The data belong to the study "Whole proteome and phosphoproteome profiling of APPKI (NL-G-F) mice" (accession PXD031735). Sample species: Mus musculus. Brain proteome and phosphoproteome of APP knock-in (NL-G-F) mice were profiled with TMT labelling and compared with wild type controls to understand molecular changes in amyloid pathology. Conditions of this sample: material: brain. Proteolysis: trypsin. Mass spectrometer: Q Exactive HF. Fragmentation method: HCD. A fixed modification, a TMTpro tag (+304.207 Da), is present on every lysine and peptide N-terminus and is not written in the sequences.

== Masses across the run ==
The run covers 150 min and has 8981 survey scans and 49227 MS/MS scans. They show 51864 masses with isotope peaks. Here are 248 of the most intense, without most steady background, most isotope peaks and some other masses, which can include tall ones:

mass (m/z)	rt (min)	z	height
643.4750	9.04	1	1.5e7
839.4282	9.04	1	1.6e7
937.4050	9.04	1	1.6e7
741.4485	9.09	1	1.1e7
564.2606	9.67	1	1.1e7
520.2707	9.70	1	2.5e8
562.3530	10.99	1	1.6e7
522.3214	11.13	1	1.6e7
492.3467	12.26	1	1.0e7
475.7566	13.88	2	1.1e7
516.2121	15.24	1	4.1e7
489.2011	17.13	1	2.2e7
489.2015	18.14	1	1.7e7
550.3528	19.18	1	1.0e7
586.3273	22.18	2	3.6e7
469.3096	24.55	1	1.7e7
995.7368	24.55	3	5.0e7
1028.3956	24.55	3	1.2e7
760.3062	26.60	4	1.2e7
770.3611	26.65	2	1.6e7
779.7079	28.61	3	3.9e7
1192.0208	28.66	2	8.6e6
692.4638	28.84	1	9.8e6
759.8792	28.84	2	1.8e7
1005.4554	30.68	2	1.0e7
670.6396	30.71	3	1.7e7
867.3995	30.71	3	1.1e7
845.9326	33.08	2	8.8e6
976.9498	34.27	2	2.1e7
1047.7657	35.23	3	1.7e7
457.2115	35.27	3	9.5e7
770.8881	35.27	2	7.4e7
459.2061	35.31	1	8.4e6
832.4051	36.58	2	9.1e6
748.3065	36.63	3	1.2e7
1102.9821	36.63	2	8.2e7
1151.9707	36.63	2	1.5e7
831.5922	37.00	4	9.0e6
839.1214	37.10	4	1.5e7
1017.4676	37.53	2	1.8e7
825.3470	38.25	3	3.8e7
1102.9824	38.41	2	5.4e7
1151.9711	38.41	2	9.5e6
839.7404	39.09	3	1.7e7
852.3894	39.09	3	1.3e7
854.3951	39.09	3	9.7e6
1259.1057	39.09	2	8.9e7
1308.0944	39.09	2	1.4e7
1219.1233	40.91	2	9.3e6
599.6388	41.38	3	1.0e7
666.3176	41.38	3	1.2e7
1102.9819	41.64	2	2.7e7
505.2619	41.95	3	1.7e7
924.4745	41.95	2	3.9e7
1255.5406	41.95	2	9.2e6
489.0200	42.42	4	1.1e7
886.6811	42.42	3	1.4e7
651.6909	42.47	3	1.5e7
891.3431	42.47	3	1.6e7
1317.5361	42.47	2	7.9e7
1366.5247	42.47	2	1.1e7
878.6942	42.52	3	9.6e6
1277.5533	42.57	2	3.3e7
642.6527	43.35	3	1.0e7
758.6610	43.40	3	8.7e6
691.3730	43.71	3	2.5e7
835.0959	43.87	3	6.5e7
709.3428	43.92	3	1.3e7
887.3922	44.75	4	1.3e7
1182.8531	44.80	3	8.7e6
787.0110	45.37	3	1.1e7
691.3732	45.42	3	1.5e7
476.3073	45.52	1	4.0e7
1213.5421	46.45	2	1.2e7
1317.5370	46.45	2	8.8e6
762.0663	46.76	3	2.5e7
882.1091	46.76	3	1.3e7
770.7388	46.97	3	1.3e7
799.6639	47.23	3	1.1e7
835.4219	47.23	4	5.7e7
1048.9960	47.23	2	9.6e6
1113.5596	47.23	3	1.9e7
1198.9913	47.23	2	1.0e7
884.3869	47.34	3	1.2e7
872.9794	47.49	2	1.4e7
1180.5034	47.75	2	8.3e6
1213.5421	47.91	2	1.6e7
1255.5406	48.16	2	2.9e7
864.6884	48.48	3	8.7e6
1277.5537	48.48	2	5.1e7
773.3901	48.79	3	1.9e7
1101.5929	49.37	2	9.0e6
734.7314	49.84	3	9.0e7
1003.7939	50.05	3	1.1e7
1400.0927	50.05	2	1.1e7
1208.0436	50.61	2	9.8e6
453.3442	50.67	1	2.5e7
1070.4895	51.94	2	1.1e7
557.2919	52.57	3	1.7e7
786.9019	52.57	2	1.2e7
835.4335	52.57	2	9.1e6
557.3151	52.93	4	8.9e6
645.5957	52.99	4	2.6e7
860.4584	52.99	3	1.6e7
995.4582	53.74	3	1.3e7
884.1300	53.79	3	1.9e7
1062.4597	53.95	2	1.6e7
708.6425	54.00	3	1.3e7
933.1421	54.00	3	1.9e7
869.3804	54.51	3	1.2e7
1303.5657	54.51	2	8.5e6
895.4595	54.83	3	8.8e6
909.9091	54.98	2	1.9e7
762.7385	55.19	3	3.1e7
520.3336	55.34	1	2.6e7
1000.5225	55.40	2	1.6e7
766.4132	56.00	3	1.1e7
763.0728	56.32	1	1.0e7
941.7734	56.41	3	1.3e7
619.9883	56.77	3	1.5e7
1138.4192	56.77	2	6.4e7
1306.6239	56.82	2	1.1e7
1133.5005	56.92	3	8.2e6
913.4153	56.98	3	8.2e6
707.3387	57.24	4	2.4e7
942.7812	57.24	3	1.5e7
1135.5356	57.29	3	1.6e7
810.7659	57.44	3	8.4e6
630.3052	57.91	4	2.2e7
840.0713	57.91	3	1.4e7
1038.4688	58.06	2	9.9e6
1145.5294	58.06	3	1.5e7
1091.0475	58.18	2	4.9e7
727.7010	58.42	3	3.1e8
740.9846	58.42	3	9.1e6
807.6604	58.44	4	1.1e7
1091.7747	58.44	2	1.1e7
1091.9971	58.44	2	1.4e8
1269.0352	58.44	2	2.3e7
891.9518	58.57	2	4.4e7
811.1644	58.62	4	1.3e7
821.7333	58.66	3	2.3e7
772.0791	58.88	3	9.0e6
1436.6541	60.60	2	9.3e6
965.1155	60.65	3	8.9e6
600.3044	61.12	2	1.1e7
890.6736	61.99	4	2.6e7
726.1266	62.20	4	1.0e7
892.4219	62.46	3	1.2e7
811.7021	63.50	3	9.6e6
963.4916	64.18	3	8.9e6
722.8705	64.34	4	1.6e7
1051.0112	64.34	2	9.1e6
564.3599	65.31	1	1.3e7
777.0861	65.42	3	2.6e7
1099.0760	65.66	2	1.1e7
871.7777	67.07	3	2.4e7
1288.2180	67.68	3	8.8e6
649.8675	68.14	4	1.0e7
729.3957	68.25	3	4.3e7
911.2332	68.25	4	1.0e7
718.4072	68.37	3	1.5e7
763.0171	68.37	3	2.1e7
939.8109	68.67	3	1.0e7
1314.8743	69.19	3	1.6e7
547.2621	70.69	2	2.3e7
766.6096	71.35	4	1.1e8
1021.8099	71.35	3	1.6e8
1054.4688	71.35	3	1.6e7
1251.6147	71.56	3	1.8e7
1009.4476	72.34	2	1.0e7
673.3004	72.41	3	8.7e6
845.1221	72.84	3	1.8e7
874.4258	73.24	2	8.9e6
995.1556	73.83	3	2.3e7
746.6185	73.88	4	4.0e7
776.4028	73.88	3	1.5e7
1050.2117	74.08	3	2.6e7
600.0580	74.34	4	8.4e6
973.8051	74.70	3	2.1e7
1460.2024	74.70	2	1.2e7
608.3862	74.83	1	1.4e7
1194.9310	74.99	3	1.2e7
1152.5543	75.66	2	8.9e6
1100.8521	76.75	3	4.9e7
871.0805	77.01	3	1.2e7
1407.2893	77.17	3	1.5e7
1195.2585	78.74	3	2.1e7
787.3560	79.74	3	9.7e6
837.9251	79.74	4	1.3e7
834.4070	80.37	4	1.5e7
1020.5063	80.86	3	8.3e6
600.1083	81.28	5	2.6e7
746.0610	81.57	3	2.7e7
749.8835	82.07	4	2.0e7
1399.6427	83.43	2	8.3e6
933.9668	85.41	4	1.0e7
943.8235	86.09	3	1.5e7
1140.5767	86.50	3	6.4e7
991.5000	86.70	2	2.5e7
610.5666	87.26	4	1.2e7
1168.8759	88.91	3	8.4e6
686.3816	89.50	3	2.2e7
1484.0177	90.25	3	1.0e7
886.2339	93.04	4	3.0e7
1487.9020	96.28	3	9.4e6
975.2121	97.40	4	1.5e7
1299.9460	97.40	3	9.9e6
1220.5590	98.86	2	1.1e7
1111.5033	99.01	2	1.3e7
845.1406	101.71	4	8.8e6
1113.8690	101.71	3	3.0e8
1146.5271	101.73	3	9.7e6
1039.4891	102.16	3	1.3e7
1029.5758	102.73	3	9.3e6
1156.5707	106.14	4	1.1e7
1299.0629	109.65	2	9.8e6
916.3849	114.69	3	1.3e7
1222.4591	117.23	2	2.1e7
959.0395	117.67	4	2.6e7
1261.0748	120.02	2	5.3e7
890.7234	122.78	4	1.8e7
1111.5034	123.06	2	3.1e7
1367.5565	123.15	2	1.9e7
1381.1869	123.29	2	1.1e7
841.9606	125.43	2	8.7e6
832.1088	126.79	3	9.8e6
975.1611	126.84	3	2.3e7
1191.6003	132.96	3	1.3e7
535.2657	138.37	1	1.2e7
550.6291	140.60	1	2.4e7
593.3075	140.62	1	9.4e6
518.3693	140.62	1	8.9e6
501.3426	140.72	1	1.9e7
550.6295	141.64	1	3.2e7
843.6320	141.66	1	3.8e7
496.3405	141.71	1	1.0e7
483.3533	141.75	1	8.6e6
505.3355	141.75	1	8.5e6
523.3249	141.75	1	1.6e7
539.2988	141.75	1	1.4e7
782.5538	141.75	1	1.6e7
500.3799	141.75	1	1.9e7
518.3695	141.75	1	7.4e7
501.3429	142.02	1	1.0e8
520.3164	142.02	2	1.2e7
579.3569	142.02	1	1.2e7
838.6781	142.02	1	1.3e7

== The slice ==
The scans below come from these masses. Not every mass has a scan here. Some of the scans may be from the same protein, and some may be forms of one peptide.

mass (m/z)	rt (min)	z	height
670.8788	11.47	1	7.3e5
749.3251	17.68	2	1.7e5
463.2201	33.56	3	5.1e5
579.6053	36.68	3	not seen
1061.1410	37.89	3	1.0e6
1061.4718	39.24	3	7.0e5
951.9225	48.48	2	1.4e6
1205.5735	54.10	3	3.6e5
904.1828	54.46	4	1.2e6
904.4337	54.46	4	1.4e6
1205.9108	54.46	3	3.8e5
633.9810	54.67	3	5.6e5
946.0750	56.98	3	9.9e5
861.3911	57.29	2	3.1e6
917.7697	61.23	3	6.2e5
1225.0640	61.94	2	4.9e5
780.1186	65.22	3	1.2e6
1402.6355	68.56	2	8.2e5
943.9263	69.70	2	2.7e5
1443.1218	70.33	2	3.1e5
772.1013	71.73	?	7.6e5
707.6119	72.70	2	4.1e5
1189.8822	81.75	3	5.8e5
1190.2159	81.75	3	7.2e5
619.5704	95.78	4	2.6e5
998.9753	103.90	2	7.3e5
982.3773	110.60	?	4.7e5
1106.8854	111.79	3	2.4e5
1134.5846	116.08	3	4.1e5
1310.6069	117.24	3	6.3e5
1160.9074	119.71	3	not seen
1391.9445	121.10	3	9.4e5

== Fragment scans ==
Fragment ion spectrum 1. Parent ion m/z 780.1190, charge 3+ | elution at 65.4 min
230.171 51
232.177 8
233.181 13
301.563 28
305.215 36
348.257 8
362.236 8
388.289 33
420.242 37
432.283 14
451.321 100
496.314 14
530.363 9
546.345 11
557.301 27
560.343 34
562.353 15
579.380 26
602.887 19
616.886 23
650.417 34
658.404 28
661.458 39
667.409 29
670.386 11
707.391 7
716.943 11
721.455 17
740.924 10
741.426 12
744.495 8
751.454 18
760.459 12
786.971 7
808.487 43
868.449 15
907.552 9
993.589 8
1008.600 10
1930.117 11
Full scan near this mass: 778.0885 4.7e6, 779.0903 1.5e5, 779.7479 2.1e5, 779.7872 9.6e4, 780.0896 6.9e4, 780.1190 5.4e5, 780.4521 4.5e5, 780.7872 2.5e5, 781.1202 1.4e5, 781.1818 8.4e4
Peak annotations:
- cleaved tag, 305.22
- b1+, 362.24
- b3-H3PO4++, 432.28
- y1+, 451.32
- b4-H3PO4++, 496.31
- b5-H3PO4++, 560.34
- y2-NH3+, 562.35
- y2+, 579.38
- b6-H3PO4++, 616.89
- y3+, 650.42
- b7-H3PO4++, 667.41
- b7-H2O++, 707.39
- b8-H3PO4++, 716.94
- y4+, 721.46
- b9-H3PO4++, 760.46
- y5+, 808.49
- y6+, 907.55
- y7+, 1008.60
Assignment: GKS(ph)QQLTVSAAQK (99%)

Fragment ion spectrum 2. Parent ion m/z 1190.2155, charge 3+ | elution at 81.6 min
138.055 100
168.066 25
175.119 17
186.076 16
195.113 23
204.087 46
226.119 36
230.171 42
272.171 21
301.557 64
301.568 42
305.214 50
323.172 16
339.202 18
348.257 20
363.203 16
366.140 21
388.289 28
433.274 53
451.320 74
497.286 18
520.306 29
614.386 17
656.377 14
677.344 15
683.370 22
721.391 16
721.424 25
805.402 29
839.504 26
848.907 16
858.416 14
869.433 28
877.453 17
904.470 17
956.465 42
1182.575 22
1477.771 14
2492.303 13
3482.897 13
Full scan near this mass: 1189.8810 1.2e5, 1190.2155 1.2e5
Peak annotations:
- cleaved tag, 305.21
- internal-PQL, 339.20
- b1+, 433.27
- y1+, 451.32
- b2+, 520.31
- y2+, 614.39
- b3+, 683.37
- y4-H3PO4+, 839.50
- y12-H3PO4++, 848.91
- b5+, 869.43
- b6+, 956.47
Assignment: QSYGESPQLLSPT(ph)PTEGDQDDRS(ph)YK picked at isotope +2 (40%); QSYGESPQLLS(ph)PTPTEGDQDDRS(ph)YK picked at isotope +2 (30%); QSYGESPQ(deam)LLS(ph)PTPTEGDQDDRS(ph)YK picked at isotope +1 (15%)

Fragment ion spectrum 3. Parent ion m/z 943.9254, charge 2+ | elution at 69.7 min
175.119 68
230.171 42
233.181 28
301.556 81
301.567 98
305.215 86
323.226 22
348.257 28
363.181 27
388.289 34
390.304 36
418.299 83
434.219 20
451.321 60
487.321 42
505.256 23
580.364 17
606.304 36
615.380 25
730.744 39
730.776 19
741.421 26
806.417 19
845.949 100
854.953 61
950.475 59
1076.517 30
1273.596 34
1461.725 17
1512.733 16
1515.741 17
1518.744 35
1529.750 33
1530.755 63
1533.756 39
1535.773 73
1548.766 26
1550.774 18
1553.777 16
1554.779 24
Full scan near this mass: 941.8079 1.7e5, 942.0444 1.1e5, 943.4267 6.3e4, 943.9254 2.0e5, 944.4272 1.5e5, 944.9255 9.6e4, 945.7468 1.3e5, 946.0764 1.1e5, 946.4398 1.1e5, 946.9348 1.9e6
Peak annotations:
- y1+, 175.12
- cleaved tag, 305.22
- y3+, 363.18
- a1+, 390.30
- b1+, 418.30
- y4+, 434.22
- b2-H3PO4+, 487.32
- y5+, 505.26
- y6+, 606.30
- b3-H3PO4+, 615.38
- y8+, 806.42
- y10+, 950.48
- y12-H3PO4+, 1076.52
Assignment: LS(ph)QGS(ph)GSSITAAGMR (90%); LS(ph)QGSGS(ph)SITAAGMR (5%)
The fragments leave the site open.

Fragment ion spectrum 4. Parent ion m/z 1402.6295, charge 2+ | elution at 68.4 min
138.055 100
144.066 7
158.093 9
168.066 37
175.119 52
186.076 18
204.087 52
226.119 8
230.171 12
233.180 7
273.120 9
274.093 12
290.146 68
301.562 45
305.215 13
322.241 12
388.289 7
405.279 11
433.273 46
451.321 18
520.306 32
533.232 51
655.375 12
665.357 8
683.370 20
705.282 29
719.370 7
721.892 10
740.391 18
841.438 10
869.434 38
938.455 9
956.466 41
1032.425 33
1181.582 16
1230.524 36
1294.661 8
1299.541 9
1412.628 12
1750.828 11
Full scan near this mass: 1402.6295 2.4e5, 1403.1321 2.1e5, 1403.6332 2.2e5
Peak annotations:
- y1-NH3+, 158.09
- y1+, 175.12
- internal-PQ, 226.12
- y2-NH3+, 273.12
- y2+, 290.15
- cleaved tag, 305.22
- a1+, 405.28
- b1+, 433.27
- b2+, 520.31
- y4+, 533.23
- a3+, 655.38
- b3-H2O+, 665.36
- b3+, 683.37
- y6+, 705.28
- b4+, 740.39
- a5+, 841.44
- b5+, 869.43
- b6-H2O+, 938.46
- b6+, 956.47
- y9+, 1032.43
- b8+, 1181.58
- y11+, 1230.52
- b9+, 1294.66
- y12-H3PO4+, 1299.54
- y13-H3PO4+, 1412.63
- y16-H3PO4+, 1750.83
Assignment: QSYGESPQLLS(ph)PTPTEGDQDDR (98%)

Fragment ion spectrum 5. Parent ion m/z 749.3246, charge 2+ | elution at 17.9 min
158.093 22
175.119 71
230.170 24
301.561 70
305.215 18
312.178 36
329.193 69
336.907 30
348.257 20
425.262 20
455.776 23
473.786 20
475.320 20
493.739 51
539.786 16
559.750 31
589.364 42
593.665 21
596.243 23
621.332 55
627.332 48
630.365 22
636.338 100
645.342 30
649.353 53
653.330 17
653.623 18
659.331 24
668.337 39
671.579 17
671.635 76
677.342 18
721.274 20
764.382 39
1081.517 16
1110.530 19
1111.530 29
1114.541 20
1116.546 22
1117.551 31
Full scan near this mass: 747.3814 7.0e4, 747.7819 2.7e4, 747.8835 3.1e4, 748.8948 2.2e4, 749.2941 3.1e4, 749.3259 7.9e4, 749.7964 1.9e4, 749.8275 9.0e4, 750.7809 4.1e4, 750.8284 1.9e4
Peak annotations:
- y1-NH3+, 158.09
- y1+, 175.12
- cleaved tag, 305.22
- y3-CH4SO+, 329.19
- b2+, 475.32
- b3+, 589.36
Assignment: GLNS(ph)SM(ox)DM(ox)AR (45%); GLNSS(ph)M(ox)DM(ox)AR (45%)
The fragments leave the site open.

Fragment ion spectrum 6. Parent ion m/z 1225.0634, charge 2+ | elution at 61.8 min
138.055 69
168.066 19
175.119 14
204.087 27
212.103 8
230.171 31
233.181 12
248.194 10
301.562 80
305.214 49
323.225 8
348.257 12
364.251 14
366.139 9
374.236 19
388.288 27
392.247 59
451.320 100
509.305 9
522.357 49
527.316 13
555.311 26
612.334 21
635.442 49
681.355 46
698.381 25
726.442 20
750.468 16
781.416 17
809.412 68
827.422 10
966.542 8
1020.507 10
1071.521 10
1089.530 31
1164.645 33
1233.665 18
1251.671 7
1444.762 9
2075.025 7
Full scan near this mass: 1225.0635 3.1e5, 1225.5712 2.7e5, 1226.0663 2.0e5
Peak annotations:
- internal-PN, 212.10
- cleaved tag, 305.21
- a1+, 364.25
- b1+, 392.25
- y1+, 451.32
- y2+, 522.36
- a2+, 527.32
- b2+, 555.31
- b3+, 612.33
- y3+, 635.44
- b4-H3PO4+, 681.36
- y4+, 750.47
- b5-H3PO4+, 809.41
- y6+, 966.54
- b7-H3PO4+, 1020.51
- y8+, 1164.65
- y9-H3PO4+, 1233.67
- y11-H3PO4+, 1444.76
Assignment: SYGS(ph)QPNS(ph)PTSEDLAK (98%)

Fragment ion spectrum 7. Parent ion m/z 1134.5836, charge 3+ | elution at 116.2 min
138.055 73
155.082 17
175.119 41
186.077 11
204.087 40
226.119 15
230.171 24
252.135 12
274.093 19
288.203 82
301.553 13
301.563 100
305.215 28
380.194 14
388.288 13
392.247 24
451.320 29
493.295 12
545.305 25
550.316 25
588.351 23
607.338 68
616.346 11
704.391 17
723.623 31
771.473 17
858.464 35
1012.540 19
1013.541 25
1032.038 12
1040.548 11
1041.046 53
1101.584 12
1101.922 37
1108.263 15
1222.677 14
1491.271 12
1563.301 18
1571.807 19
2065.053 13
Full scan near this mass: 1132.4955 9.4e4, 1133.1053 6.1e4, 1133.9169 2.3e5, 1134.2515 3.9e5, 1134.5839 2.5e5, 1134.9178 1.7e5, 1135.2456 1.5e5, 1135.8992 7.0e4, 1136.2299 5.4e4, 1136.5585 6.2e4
Peak annotations:
- y1+, 175.12
- internal-GPP, 252.14
- y2+, 288.20
- cleaved tag, 305.22
- internal-PGPQ, 380.19
- b1+, 392.25
- b2+, 493.30
- y5+, 545.31
- b3+, 550.32
- b4+, 607.34
- b5+, 704.39
- y7+, 771.47
- b7+, 858.46
- b9+, 1012.54
- b9+ iso1, 1013.54
- y21-H3PO4++, 1040.55
- y21-H3PO4++ iso1, 1041.05
- b11+, 1222.68
Assignment: STGGPPGPGPLPGPQGLSSSSGS(ph)RELLGAELR picked at isotope +2 (20%); STGGPPGPGPLPGPQGLS(ph)SSSGSRELLGAELR picked at isotope +2 (20%); STGGPPGPGPLPGPQGLSS(ph)SSGSRELLGAELR picked at isotope +2 (15%); STGGPPGPGPLPGPQGLSSS(ph)SGSRELLGAELR picked at isotope +2 (15%)
The fragments leave the site open.

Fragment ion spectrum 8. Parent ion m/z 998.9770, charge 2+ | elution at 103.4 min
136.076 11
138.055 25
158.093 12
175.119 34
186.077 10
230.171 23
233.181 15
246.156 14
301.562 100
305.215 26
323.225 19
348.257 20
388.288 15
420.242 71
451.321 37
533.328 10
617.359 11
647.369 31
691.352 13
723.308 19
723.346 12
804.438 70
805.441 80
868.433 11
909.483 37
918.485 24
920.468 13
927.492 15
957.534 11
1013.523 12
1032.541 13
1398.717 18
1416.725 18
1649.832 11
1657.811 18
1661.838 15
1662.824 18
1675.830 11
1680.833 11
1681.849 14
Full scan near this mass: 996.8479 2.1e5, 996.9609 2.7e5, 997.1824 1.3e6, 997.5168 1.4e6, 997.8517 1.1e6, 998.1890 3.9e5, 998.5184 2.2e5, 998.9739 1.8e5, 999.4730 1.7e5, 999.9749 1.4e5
Peak annotations:
- y1-NH3+, 158.09
- y1+, 175.12
- y2+, 246.16
- cleaved tag, 305.22
- b1+, 420.24
- b2+, 533.33
- b3+, 647.37
- y6-CH4SO+, 691.35
- y7-CH4SO+, 804.44
- y7+, 868.43
Assignment: DLNS(ph)SIDLQSFM(ox)AR (55%); DLNSS(ph)IDLQSFM(ox)AR (30%)
The fragments leave the site open.

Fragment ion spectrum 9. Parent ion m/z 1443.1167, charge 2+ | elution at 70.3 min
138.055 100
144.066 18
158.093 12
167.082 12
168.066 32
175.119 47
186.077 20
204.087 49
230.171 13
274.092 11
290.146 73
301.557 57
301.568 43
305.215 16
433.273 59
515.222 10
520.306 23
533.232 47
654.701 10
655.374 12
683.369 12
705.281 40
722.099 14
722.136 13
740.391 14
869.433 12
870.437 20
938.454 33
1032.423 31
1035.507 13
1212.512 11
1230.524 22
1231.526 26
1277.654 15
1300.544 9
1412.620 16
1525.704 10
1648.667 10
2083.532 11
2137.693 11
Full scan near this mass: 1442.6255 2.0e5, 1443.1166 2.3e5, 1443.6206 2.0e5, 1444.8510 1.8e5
Peak annotations:
- y1-NH3+, 158.09
- y1+, 175.12
- y2+, 290.15
- cleaved tag, 305.22
- b1+, 433.27
- y4-H2O+, 515.22
- b2+, 520.31
- y4+, 533.23
- a3+, 655.37
- b3+, 683.37
- y6+, 705.28
- b4+, 740.39
- b5+, 869.43
- b5+ iso1, 870.44
- b6-H3PO4+, 938.45
- y9+, 1032.42
- b7-H3PO4+, 1035.51
- y11-H2O+, 1212.51
- y11+, 1230.52
- y11+ iso1, 1231.53
- y13-H3PO4+, 1412.62
- y14-H3PO4+, 1525.70
Assignment: QSYGES(ph)PQLLS(ph)PTPTEGDQDDR picked at isotope +1 (85%); QSYGES(ph)PQ(deam)LLS(ph)PTPTEGDQDDR (10%)
The extra dalton could be deamidation or an isotope peak.

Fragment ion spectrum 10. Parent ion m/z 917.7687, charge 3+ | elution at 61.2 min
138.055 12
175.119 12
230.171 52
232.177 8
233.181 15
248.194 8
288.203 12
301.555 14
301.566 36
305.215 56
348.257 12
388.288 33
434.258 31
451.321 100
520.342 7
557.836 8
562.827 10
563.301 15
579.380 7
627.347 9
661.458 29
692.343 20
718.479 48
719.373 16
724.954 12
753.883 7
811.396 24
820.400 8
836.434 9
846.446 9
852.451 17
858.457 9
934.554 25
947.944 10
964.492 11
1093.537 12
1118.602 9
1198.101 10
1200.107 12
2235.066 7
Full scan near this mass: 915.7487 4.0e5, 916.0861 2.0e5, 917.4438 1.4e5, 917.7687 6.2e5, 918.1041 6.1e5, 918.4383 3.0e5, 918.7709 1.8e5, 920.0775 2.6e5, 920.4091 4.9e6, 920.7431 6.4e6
Peak annotations:
- cleaved tag, 305.22
- b1+, 434.26
- y1+, 451.32
- b4++, 562.83
- b2+, 563.30
- b5++, 627.35
- y3+, 661.46
- b3+, 692.34
- y4+, 718.48
- b7-H3PO4++, 719.37
- y6+, 934.55
- y8-H3PO4+, 1118.60
Assignment: EEEKES(ph)DS(ph)DSEGPIK (80%); EEEKES(ph)DSDS(ph)EGPIK (20%)
The fragments leave the site open.

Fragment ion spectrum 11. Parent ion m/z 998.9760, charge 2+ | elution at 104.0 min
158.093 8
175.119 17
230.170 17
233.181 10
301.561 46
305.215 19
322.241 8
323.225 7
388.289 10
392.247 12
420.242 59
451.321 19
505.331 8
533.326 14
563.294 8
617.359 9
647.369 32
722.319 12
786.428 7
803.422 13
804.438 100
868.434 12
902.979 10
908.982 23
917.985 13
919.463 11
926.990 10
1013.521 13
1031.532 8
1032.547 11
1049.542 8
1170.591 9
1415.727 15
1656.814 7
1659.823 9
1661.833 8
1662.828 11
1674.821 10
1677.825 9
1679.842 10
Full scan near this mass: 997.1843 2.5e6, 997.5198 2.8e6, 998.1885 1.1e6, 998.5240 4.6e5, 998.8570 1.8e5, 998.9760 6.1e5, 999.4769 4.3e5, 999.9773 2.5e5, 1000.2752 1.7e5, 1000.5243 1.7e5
Peak annotations:
- y1-NH3+, 158.09
- y1+, 175.12
- cleaved tag, 305.22
- a1+, 392.25
- b1+, 420.24
- a2+, 505.33
- b2+, 533.33
- y5-CH4SO+, 563.29
- b3+, 647.37
- b5-H3PO4+, 803.42
- y7-CH4SO+, 804.44
- y7+, 868.43
- y8-CH4SO+, 919.46
- b7-H3PO4+, 1031.53
- y9-CH4SO+, 1032.55
Assignment: DLNSS(ph)IDLQSFM(ox)AR (50%); DLNS(ph)SIDLQSFM(ox)AR (40%)
The fragments leave the site open.

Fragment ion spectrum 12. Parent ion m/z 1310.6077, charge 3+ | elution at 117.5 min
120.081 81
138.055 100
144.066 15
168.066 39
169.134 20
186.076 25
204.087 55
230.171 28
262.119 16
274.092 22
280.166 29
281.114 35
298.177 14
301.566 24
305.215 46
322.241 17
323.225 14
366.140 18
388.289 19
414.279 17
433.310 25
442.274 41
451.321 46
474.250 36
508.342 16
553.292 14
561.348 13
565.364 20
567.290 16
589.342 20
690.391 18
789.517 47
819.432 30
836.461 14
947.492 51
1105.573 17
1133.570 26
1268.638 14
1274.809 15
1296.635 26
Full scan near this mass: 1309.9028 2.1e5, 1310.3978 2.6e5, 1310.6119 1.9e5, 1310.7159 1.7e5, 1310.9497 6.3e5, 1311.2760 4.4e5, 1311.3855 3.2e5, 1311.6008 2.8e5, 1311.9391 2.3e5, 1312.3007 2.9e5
Peak annotations:
- immonium F, 120.08
- internal-PVT-H2O, 280.17
- internal-PVT, 298.18
- cleaved tag, 305.22
- a1+, 414.28
- y1-H2O+, 433.31
- b1+, 442.27
- y1+, 451.32
- b5++, 474.25
- y2+, 508.34
- a2+, 561.35
- y3+, 565.36
- b6++, 567.29
- b2+, 589.34
- b3+, 690.39
- b4+, 819.43
- b5+, 947.49
- a6+, 1105.57
- b6+, 1133.57
- a7+, 1268.64
- b7+, 1296.64
Assignment: HFTEQWYPVTLPTGSGGSGGM(ox)GSGGGGGSGGGS(ph)GGK (30%); HFTEQWYPVTLPTGSGGSGGM(ox)GSGGGGGS(ph)GGGSGGK (25%); HFTEQWYPVTLPTGSGGSGGM(ox)GS(ph)GGGGGSGGGSGGK (10%); HFTEQWYPVTLPTGSGGS(ph)GGM(ox)GSGGGGGSGGGSGGK (5%)
The fragments leave the site open.

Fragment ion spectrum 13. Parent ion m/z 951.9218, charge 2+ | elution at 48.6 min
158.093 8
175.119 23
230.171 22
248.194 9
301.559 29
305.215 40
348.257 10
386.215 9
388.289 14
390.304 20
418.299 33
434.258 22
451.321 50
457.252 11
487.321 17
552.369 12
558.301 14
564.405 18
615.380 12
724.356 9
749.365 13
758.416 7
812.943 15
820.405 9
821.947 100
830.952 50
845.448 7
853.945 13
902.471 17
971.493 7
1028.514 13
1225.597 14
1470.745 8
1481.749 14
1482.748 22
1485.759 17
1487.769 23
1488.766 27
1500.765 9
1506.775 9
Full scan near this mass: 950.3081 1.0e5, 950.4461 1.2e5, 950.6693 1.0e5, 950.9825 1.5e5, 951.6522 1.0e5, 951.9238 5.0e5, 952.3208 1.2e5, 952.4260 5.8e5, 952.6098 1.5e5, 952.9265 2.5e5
Peak annotations:
- y1-NH3+, 158.09
- y1+, 175.12
- cleaved tag, 305.22
- y4-CH4SO+, 386.22
- a1+, 390.30
- b1+, 418.30
- y5-CH4SO+, 457.25
- b2-H3PO4+, 487.32
- y6-CH4SO+, 558.30
- b3-H3PO4+, 615.38
Assignment: LS(ph)QGSGSS(ph)ITAAGM(ox)R (25%); LS(ph)QGSGS(ph)SITAAGM(ox)R (25%); LS(ph)QGS(ph)GSSITAAGM(ox)R (20%); LS(ph)QGSGSSIT(ph)AAGM(ox)R (15%)
The fragments leave the site open.

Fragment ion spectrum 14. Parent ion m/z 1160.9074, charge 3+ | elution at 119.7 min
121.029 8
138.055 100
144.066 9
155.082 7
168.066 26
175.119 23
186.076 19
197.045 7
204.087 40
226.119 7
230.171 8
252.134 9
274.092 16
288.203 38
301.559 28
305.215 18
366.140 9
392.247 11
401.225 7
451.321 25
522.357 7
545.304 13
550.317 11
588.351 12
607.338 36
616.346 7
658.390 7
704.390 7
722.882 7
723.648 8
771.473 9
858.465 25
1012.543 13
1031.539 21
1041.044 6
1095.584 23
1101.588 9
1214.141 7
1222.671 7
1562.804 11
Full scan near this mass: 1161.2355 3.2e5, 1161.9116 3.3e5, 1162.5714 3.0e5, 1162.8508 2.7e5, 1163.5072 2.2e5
Peak annotations:
- y1+, 175.12
- internal-GPP, 252.13
- y2+, 288.20
- cleaved tag, 305.22
- b1+, 392.25
- y5+, 545.30
- b3+, 550.32
- b4+, 607.34
- y6+, 658.39
- b5+, 704.39
- y7+, 771.47
- b7+, 858.47
- b9+, 1012.54
- b11+, 1222.67
Assignment: STGGPPGPGPLPGPQGLS(ph)SSSGS(ph)RELLGAELR picked at isotope +1 (10%); STGGPPGPGPLPGPQGLSS(ph)SSGS(ph)RELLGAELR picked at isotope +1 (10%); STGGPPGPGPLPGPQGLSSS(ph)SGS(ph)RELLGAELR picked at isotope +1 (10%); STGGPPGPGPLPGPQGLSSSS(ph)GS(ph)RELLGAELR picked at isotope +1 (10%)
The fragments leave the site open.

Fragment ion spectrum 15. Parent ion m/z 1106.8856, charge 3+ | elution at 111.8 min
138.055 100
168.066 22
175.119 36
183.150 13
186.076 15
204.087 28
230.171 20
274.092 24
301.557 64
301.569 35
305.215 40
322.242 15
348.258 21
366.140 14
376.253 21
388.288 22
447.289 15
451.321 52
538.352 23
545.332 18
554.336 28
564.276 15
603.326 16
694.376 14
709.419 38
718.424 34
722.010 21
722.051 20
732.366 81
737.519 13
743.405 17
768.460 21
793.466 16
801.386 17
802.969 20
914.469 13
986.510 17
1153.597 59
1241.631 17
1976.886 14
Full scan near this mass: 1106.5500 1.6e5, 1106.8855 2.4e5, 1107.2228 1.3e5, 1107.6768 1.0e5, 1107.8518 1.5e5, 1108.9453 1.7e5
Peak annotations:
- y1+, 175.12
- cleaved tag, 305.22
- b3-H3PO4++, 447.29
- b5-H3PO4++, 554.34
- y5+, 564.28
- b5++, 603.33
- b7-H2O++, 694.38
- b8-H3PO4++, 718.42
- y7+, 732.37
- b1+, 737.52
- y8-H3PO4+, 801.39
- y9-H3PO4+, 914.47
- b16++, 1153.60
Assignment: KSS(ph)VDLSQVSM(ox)LSPAALS(ph)PASSSQR picked at isotope +1 (55%); KS(ph)SVDLSQVSM(ox)LSPAALS(ph)PASSSQR picked at isotope +1 (30%)
The fragments leave the site open.

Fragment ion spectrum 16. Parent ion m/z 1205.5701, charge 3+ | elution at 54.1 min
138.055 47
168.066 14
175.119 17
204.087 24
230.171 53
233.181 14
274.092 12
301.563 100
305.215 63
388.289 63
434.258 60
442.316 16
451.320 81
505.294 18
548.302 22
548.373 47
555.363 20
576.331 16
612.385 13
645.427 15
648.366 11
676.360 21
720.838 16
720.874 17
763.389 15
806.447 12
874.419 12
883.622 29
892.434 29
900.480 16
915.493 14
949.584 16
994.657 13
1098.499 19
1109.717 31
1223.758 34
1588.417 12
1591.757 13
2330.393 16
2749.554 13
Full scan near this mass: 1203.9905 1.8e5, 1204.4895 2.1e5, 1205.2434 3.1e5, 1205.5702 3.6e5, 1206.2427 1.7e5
Peak annotations:
- cleaved tag, 305.22
- b1+, 434.26
- y2++, 442.32
- y1+, 451.32
- b2+, 548.30
- y4++, 555.36
- y5++, 612.39
- a3+, 648.37
- b3+, 676.36
- b4+, 763.39
- y9++, 806.45
- b5-H2O+, 874.42
- y2+, 883.62
- b5+, 892.43
- y3-H2O+, 994.66
- y4+, 1109.72
- y5+, 1223.76
Assignment: ENQSEGKGS(ph)DS(ph)DSEGDNPEKK picked at isotope +1 (80%); ENQSEGKGS(ph)DSDS(ph)EGDNPEKK picked at isotope +1 (5%); ENQSEGKGSDS(ph)DS(ph)EGDNPEKK picked at isotope +1 (5%)
The fragments leave the site open.

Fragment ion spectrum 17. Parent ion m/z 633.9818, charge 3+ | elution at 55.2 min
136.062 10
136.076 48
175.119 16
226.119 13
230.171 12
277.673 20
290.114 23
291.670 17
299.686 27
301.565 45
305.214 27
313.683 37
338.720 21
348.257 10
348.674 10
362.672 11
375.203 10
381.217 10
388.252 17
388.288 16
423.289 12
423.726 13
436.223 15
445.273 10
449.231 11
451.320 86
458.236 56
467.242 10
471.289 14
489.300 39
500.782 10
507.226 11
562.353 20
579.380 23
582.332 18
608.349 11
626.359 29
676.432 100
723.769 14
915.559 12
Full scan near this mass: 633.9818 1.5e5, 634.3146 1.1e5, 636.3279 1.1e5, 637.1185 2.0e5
Peak annotations:
- immonium Y, 136.08
- internal-PQ, 226.12
- cleaved tag, 305.21
- b3-H3PO4++, 313.68
- y3++, 338.72
- b3++, 362.67
- b5-H3PO4++, 423.73
- y1+, 451.32
- a1+, 458.24
- b2-H3PO4+, 489.30
- b6-H3PO4++, 507.23
- y2-NH3+, 562.35
- y2+, 579.38
- y8-H3PO4++, 608.35
- b3-H3PO4+, 626.36
- y3+, 676.43
- y6-H3PO4+, 915.56
Assignment: T(ph)THYGS(ph)LPQK (85%); TT(ph)HYGS(ph)LPQK (10%)
The fragments leave the site open.

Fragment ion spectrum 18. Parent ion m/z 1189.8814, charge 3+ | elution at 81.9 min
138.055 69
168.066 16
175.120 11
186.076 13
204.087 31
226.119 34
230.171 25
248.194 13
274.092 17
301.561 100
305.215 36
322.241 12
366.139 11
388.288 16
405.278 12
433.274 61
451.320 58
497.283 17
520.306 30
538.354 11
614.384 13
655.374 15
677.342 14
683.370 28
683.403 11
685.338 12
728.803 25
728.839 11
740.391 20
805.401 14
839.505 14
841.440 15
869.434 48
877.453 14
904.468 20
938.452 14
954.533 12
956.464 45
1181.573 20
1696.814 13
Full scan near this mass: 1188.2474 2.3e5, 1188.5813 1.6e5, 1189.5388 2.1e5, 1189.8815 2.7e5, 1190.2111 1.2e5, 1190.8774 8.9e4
Peak annotations:
- internal-PQ, 226.12
- cleaved tag, 305.22
- a1+, 405.28
- b1+, 433.27
- y1+, 451.32
- b2+, 520.31
- y2+, 614.38
- a3+, 655.37
- b3+, 683.37
- y3-H3PO4+, 683.40
- y9-H3PO4++, 685.34
- b4+, 740.39
- y4-H3PO4+, 839.51
- a5+, 841.44
- b5+, 869.43
- b6-H2O+, 938.45
- y5-H3PO4+, 954.53
- b6+, 956.46
- b8+, 1181.57
- y12-H3PO4+, 1696.81
Assignment: QSYGESPQLLS(ph)PTPTEGDQDDRS(ph)YK picked at isotope +1 (50%); QSYGESPQLLSPT(ph)PTEGDQDDRS(ph)YK picked at isotope +1 (45%)
The fragments leave the site open.

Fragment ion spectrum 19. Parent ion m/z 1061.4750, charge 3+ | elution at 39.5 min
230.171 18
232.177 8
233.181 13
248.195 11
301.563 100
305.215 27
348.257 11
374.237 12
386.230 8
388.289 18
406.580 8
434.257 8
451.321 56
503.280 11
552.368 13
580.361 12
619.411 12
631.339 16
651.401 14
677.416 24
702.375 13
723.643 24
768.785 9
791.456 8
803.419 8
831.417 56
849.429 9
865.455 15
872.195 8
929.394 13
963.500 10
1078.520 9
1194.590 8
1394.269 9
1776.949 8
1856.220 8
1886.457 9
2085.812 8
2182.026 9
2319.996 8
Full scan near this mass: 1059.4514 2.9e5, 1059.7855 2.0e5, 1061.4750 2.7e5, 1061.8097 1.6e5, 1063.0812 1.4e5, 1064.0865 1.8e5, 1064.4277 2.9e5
Peak annotations:
- cleaved tag, 305.22
- b1+, 434.26
- y1+, 451.32
- y2+, 580.36
- y3+, 677.42
- y4+, 791.46
- y6+, 963.50
Assignment: ENQS(ph)EGKGSDS(ph)DSEGDNPEK picked at isotope +1 (20%); ENQS(ph)EGKGS(ph)DSDSEGDNPEK picked at isotope +1 (20%); ENQS(ph)EGKGSDSDS(ph)EGDNPEK picked at isotope +1 (15%); ENQSEGKGSDS(ph)DS(ph)EGDNPEK picked at isotope +1 (10%)
The fragments leave the site open.

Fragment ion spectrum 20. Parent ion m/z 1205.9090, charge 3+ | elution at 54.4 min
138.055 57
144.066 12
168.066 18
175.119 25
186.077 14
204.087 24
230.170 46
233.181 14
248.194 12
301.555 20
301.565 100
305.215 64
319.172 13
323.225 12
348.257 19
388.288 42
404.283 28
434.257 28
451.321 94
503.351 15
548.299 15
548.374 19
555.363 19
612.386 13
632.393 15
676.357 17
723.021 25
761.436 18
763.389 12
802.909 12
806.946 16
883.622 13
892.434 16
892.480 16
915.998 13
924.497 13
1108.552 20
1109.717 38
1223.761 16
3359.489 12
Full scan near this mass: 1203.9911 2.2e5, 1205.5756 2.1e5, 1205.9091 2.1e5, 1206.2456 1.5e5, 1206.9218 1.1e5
Peak annotations:
- cleaved tag, 305.22
- b1+, 434.26
- y1+, 451.32
- b2+, 548.30
- y4++, 555.36
- y5++, 612.39
- b3+, 676.36
- b4+, 763.39
- y2+, 883.62
- b5+, 892.43
- y4+, 1109.72
- y5+, 1223.76
Assignment: ENQSEGKGS(ph)DS(ph)DSEGDNPEKK picked at isotope +2 (35%); ENQSEGKGS(ph)DSDS(ph)EGDNPEKK picked at isotope +2 (30%); ENQSEGKGSDS(ph)DS(ph)EGDNPEKK picked at isotope +2 (25%)
The fragments leave the site open.

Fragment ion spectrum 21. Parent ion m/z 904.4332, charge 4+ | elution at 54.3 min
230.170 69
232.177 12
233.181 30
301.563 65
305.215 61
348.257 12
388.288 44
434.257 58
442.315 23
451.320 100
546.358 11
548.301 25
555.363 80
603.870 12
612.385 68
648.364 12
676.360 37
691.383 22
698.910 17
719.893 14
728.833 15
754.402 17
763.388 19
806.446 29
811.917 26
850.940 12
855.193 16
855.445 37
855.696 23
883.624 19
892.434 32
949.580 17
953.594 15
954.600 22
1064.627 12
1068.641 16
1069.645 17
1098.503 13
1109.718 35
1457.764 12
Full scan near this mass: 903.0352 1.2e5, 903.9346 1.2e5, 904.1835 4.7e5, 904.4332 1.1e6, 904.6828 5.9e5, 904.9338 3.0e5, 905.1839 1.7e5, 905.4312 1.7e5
Peak annotations:
- cleaved tag, 305.22
- b1+, 434.26
- y2++, 442.32
- y1+, 451.32
- y4-H2O++, 546.36
- b2+, 548.30
- y4++, 555.36
- y5-NH3++, 603.87
- y5++, 612.39
- a3+, 648.36
- b3+, 676.36
- b7++, 691.38
- b8++, 719.89
- b9-H3PO4++, 754.40
- b4+, 763.39
- y9++, 806.45
- b10-H3PO4++, 811.92
- y10-NH3++, 855.45
- y2+, 883.62
- b5+, 892.43
- y4+, 1109.72
Assignment: ENQSEGKGS(ph)DS(ph)DSEGDNPEKK picked at isotope +1 (80%); ENQSEGKGS(ph)DSDS(ph)EGDNPEKK picked at isotope +1 (15%)
The fragments leave the site open.

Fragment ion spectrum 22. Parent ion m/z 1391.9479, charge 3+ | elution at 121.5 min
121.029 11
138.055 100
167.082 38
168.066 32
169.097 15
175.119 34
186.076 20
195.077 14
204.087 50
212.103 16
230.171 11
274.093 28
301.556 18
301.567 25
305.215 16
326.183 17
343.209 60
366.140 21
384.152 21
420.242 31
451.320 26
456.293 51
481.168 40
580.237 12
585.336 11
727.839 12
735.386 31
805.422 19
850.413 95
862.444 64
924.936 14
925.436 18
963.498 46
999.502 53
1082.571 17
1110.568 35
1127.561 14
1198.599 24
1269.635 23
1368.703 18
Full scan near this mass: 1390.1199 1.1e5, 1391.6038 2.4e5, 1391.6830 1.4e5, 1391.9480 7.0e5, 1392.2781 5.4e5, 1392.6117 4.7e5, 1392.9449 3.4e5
Peak annotations: none made
Assignment: unassigned

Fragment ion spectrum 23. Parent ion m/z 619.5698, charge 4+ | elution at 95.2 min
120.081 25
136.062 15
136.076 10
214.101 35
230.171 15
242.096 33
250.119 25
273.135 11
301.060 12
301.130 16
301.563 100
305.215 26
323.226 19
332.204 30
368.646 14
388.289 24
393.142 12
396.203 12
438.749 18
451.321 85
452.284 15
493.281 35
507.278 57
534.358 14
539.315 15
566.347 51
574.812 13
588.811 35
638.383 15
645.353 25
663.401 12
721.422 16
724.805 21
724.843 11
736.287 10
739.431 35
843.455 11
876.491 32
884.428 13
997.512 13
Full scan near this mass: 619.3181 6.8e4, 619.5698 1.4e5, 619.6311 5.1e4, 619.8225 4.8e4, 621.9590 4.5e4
Peak annotations:
- immonium F, 120.08
- immonium Y, 136.08
- internal-HY-CO, 273.14
- internal-HY, 301.13
- cleaved tag, 305.22
- y3++, 332.20
- b5++, 438.75
- y1+, 451.32
- b1+, 452.28
- b6++, 507.28
- b2+, 539.32
- y2+, 566.35
- b7++, 588.81
- b3+, 638.38
- b8++, 645.35
- y3+, 663.40
- b4-H2O+, 721.42
- b4+, 739.43
- b5+, 876.49
Assignment: FSVTHHYLVQES(ph)PDK (99%)

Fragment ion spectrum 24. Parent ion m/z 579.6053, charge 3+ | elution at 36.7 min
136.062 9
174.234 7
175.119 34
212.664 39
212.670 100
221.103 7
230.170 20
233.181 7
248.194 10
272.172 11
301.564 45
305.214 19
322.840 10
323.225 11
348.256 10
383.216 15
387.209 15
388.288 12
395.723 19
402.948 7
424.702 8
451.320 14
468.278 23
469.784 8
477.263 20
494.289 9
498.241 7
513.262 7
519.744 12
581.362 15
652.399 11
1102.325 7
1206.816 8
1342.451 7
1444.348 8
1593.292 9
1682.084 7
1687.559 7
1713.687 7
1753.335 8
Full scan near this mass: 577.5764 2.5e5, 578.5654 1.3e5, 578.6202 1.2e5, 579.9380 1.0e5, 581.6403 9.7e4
Peak annotations:
- y1+, 175.12
- cleaved tag, 305.21
- y3+, 383.22
- b1+, 468.28
- y4+, 498.24
- b2+, 581.36
- b3+, 652.40
Assignment: YLATAS(ph)TM(ox)DHAR (40%); YLATAST(ph)M(ox)DHAR (30%); YLAT(ph)ASTM(ox)DHAR (30%)
The fragments leave the site open.

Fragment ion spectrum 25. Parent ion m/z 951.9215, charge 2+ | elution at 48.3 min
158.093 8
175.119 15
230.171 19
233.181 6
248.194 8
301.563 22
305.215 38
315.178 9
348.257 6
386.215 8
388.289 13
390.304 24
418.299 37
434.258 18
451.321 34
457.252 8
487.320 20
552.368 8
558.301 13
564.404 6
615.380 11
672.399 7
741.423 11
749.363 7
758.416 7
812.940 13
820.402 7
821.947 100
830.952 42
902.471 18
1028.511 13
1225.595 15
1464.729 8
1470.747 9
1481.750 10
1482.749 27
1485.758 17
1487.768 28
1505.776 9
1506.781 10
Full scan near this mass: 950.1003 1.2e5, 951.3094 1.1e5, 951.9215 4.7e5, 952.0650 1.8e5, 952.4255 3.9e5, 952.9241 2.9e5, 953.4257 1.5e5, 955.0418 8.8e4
Peak annotations:
- y1-NH3+, 158.09
- y1+, 175.12
- cleaved tag, 305.22
- y3-CH4SO+, 315.18
- y4-CH4SO+, 386.22
- a1+, 390.30
- b1+, 418.30
- y5-CH4SO+, 457.25
- b2-H3PO4+, 487.32
- y6-CH4SO+, 558.30
- b3-H3PO4+, 615.38
- b4-H3PO4+, 672.40
Assignment: LS(ph)QGSGSS(ph)ITAAGM(ox)R (25%); LS(ph)QGSGS(ph)SITAAGM(ox)R (25%); LS(ph)QGS(ph)GSSITAAGM(ox)R (25%); LS(ph)QGSGSSIT(ph)AAGM(ox)R (15%)
The fragments leave the site open.

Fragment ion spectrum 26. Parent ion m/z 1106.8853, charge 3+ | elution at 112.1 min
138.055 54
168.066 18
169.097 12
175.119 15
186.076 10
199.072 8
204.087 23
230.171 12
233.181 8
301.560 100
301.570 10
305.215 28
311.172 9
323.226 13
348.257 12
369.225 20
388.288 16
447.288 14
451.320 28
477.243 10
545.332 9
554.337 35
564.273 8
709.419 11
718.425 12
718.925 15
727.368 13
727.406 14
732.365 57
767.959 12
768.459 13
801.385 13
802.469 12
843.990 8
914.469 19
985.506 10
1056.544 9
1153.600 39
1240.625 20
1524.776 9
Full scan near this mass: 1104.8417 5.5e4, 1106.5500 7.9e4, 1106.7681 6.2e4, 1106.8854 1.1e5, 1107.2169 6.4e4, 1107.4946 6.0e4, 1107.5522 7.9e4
Peak annotations:
- y1+, 175.12
- cleaved tag, 305.22
- b3-H3PO4++, 447.29
- y4+, 477.24
- b5-H3PO4++, 554.34
- y5+, 564.27
- b8-H3PO4++, 718.43
- b8-H3PO4++ iso1, 718.93
- y7+, 732.37
- b9-H3PO4++, 767.96
- b9-H3PO4++ iso1, 768.46
- y8-H3PO4+, 801.39
- y9-H3PO4+, 914.47
- y10-H3PO4+, 985.51
- y11-H3PO4+, 1056.54
- b16++, 1153.60
- y13-H3PO4+, 1240.63
Assignment: KSS(ph)VDLSQVSM(ox)LSPAALS(ph)PASSSQR picked at isotope +1 (60%); KS(ph)SVDLSQVSM(ox)LSPAALS(ph)PASSSQR picked at isotope +1 (35%)
The fragments leave the site open.

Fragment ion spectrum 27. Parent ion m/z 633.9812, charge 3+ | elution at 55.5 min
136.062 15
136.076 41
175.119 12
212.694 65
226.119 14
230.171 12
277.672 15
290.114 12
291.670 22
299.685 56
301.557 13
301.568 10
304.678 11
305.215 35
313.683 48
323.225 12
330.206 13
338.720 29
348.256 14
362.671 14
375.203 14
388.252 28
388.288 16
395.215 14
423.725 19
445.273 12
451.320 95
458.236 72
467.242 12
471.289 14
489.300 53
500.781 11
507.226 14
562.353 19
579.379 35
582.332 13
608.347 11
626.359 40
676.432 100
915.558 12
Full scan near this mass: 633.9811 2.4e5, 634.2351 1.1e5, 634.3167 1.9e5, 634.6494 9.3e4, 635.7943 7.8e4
Same precursor as scan 17 and at about the same time. The peaks in common include scan 17's b3++, y1+, y2+, y3+ and y3++.
Peak annotations:
- immonium Y, 136.08
- internal-PQ, 226.12
- cleaved tag, 305.22
- b3-H3PO4++, 313.68
- y3-NH3++, 330.21
- y3++, 338.72
- b3++, 362.67
- b4-H3PO4++, 395.22
- b5-H3PO4++, 423.73
- y1+, 451.32
- a1+, 458.24
- b2-H3PO4+, 489.30
- b6-H3PO4++, 507.23
- y2-NH3+, 562.35
- y2+, 579.38
- y8-H3PO4++, 608.35
- b3-H3PO4+, 626.36
- y3+, 676.43
- y6-H3PO4+, 915.56
Assignment: T(ph)THYGS(ph)LPQK (90%); TT(ph)HYGS(ph)LPQK (10%)
The fragments leave the site open.

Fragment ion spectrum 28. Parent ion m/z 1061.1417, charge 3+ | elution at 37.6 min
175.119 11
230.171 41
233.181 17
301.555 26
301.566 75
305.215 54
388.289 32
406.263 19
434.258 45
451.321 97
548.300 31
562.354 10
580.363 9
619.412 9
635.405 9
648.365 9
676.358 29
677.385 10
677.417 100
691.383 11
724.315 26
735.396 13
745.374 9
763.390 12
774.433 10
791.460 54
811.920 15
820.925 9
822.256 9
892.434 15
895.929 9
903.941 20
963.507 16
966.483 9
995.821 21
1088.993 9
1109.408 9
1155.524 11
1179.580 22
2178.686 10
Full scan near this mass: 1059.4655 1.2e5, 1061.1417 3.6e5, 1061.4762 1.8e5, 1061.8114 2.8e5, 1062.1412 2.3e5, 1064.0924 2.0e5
Peak annotations:
- cleaved tag, 305.22
- a1+, 406.26
- b1+, 434.26
- y1+, 451.32
- b2+, 548.30
- y2-H2O+, 562.35
- y2+, 580.36
- a3+, 648.37
- b3+, 676.36
- y3+, 677.42
- b7++, 691.38
- a4+, 735.40
- b4-H2O+, 745.37
- b4+, 763.39
- y4-NH3+, 774.43
- y4+, 791.46
- b10-H3PO4++, 811.92
- b5+, 892.43
- y6+, 963.51
- y8+, 1179.58
Assignment: ENQSEGKGS(ph)DS(ph)DSEGDNPEK (90%); ENQSEGKGS(ph)DSDS(ph)EGDNPEK (5%)
The fragments leave the site open.

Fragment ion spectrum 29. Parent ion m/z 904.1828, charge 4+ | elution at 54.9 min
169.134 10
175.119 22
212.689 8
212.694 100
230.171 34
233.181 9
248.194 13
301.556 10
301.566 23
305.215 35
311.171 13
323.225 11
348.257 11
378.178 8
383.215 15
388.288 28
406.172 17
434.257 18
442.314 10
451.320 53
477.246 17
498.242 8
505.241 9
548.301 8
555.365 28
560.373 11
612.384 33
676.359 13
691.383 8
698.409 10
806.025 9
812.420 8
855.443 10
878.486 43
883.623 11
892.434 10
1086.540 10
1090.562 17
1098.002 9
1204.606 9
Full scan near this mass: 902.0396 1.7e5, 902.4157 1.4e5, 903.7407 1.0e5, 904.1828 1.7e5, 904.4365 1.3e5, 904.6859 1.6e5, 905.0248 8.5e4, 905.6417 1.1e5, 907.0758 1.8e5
Peak annotations:
- cleaved tag, 305.22
- b1+, 434.26
- y2++, 442.31
- y1+, 451.32
- b2+, 548.30
- y4++, 555.37
- y5++, 612.38
- b3+, 676.36
- b7++, 691.38
- y7++, 698.41
- y2+, 883.62
- b5+, 892.43
Assignment: ENQSEGKGS(ph)DSDS(ph)EGDNPEKK (35%); ENQSEGKGSDS(ph)DS(ph)EGDNPEKK (35%); ENQSEGKGS(ph)DS(ph)DSEGDNPEKK (30%)
The fragments leave the site open.

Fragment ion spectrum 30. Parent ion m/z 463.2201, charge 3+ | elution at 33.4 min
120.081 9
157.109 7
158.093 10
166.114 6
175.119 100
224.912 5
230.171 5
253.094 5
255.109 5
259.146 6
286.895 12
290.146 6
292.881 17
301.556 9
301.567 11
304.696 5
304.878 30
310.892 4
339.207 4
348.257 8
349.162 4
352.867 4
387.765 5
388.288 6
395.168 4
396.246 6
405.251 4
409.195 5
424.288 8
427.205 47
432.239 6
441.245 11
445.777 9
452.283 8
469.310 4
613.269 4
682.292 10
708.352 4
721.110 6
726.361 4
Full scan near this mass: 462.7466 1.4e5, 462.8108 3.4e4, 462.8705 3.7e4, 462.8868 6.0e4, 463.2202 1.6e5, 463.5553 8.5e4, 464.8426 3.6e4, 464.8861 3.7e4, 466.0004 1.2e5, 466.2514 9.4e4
Peak annotations:
- immonium F, 120.08
- y1-H2O+, 157.11
- y1-NH3+, 158.09
- y1+, 175.12
- internal-DH, 253.09
- y2+, 290.15
- b2++, 304.70
- b3-H3PO4++, 339.21
- y3-H2O+, 409.20
- a1+, 424.29
- y3+, 427.21
- b5-H3PO4++, 432.24
- b1+, 452.28
- y5+, 613.27
- y6-H3PO4+, 682.29
Assignment: FRS(ph)ADHDR (99%)

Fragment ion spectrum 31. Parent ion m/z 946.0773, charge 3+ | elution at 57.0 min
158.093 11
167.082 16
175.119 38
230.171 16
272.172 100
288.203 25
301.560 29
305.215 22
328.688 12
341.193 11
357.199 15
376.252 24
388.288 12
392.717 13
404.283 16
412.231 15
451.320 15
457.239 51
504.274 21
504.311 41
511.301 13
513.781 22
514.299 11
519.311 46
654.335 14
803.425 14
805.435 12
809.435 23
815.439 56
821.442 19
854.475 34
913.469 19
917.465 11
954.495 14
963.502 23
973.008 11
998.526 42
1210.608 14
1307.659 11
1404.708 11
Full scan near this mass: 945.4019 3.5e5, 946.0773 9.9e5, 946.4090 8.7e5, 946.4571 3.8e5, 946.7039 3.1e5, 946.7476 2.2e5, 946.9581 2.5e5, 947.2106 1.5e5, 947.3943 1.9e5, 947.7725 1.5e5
Peak annotations: none made
Assignment: no reliable match

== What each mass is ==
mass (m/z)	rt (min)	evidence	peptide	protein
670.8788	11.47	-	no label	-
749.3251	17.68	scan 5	GLNS(ph)SM(ox)DM(ox)AR (site uncertain)	Syngap1
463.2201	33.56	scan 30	FRS(ph)ADHDR	Syngap1
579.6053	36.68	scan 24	YLATAS(ph)TM(ox)DHAR (site uncertain)	Mbp
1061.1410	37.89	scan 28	ENQSEGKGS(ph)DS(ph)DSEGDNPEK (site uncertain)	Vps4a
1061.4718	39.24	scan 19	ENQS(ph)EGKGSDS(ph)DSEGDNPEK picked at isotope +1 (only a guess)	Vps4a, if the peptide is right
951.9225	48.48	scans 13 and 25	LS(ph)QGSGSS(ph)ITAAGM(ox)R (site uncertain)	Syngap1
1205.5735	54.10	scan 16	ENQSEGKGS(ph)DS(ph)DSEGDNPEKK picked at isotope +1 (site uncertain)	Vps4a
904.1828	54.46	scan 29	ENQSEGKGS(ph)DSDS(ph)EGDNPEKK (site uncertain)	Vps4a
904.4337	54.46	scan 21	ENQSEGKGS(ph)DS(ph)DSEGDNPEKK picked at isotope +1 (site uncertain)	Vps4a
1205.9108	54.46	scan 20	ENQSEGKGS(ph)DS(ph)DSEGDNPEKK picked at isotope +2 (site uncertain)	Vps4a
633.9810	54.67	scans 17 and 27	T(ph)THYGS(ph)LPQK (site uncertain)	Mbp
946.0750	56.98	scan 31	no label	-
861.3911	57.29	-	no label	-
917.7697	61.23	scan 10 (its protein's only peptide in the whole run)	EEEKES(ph)DS(ph)DSEGPIK (site uncertain)	Phactr4 (rests on one peptide)
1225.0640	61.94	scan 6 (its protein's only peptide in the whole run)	SYGS(ph)QPNS(ph)PTSEDLAK	Cgnl1 (rests on one peptide)
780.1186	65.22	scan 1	GKS(ph)QQLTVSAAQK	Syngap1
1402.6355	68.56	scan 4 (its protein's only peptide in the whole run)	QSYGESPQLLS(ph)PTPTEGDQDDR	Ablim2 (or a close relative) (rests on one peptide)
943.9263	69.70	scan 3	LS(ph)QGS(ph)GSSITAAGMR (site uncertain)	Syngap1
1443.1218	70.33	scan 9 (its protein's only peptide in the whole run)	QSYGES(ph)PQLLS(ph)PTPTEGDQDDR picked at isotope +1	Ablim2 (or a close relative) (rests on one peptide)
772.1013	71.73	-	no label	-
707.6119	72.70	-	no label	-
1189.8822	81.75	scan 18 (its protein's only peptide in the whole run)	QSYGESPQLLS(ph)PTPTEGDQDDRS(ph)YK picked at isotope +1 (site uncertain)	Ablim2 (or a close relative) (rests on one peptide)
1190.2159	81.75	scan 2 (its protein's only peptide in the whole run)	QSYGESPQLLSPT(ph)PTEGDQDDRS(ph)YK picked at isotope +2 (modification uncertain)	Ablim2 (or a close relative) (rests on one peptide)
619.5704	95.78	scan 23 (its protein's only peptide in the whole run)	FSVTHHYLVQES(ph)PDK	Rab3gap1 (rests on one peptide)
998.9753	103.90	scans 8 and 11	DLNS(ph)SIDLQSFM(ox)AR (site uncertain)	Syngap1
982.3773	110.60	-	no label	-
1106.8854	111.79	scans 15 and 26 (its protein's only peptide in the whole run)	KSS(ph)VDLSQVSM(ox)LSPAALS(ph)PASSSQR picked at isotope +1 (site uncertain)	Supt20h (rests on one peptide)
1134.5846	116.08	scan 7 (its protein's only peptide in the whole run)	STGGPPGPGPLPGPQGLSSSSGS(ph)RELLGAELR picked at isotope +2 (only a guess)	Agap2, if the peptide is right (rests on one peptide)
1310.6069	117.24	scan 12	HFTEQWYPVTLPTGSGGSGGM(ox)GSGGGGGSGGGS(ph)GGK (only a guess)	Syngap1, if the peptide is right
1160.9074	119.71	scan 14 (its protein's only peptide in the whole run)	STGGPPGPGPLPGPQGLS(ph)SSSGS(ph)RELLGAELR picked at isotope +1 (only a guess)	Agap2, if the peptide is right (rests on one peptide)
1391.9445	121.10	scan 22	no label	-

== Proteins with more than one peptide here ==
- Scans 1, 3, 5, 8, 11, 13, 25 and 30: 5 peptides of Ras/Rap GTPase-activating protein SynGAP (Syngap1, F6SEU4). These scans cover residues 163-170, 762-785, 891-905 and 1068-1080 of its 1340 residues. Scan 12 may belong here too.
- Scans 2, 4, 9 and 18: 2 peptides of Isoform 4 of Actin-binding LIM protein 2 (Ablim2, Q8BL65-4). These scans cover residues 346-370 of its 617 residues. Each could also come from a close relative.
- Scans 16, 20, 21, 28 and 29: 2 peptides of Vacuolar protein sorting-associated protein 4A (Vps4a, Q8VEJ9). These scans cover residues 87-107 of its 437 residues. Scan 19 may belong here too.
- Scans 17, 24 and 27: 2 peptides of Myelin basic protein (Mbp, P04370). These scans cover residues 146-157 and 196-205 of its 250 residues.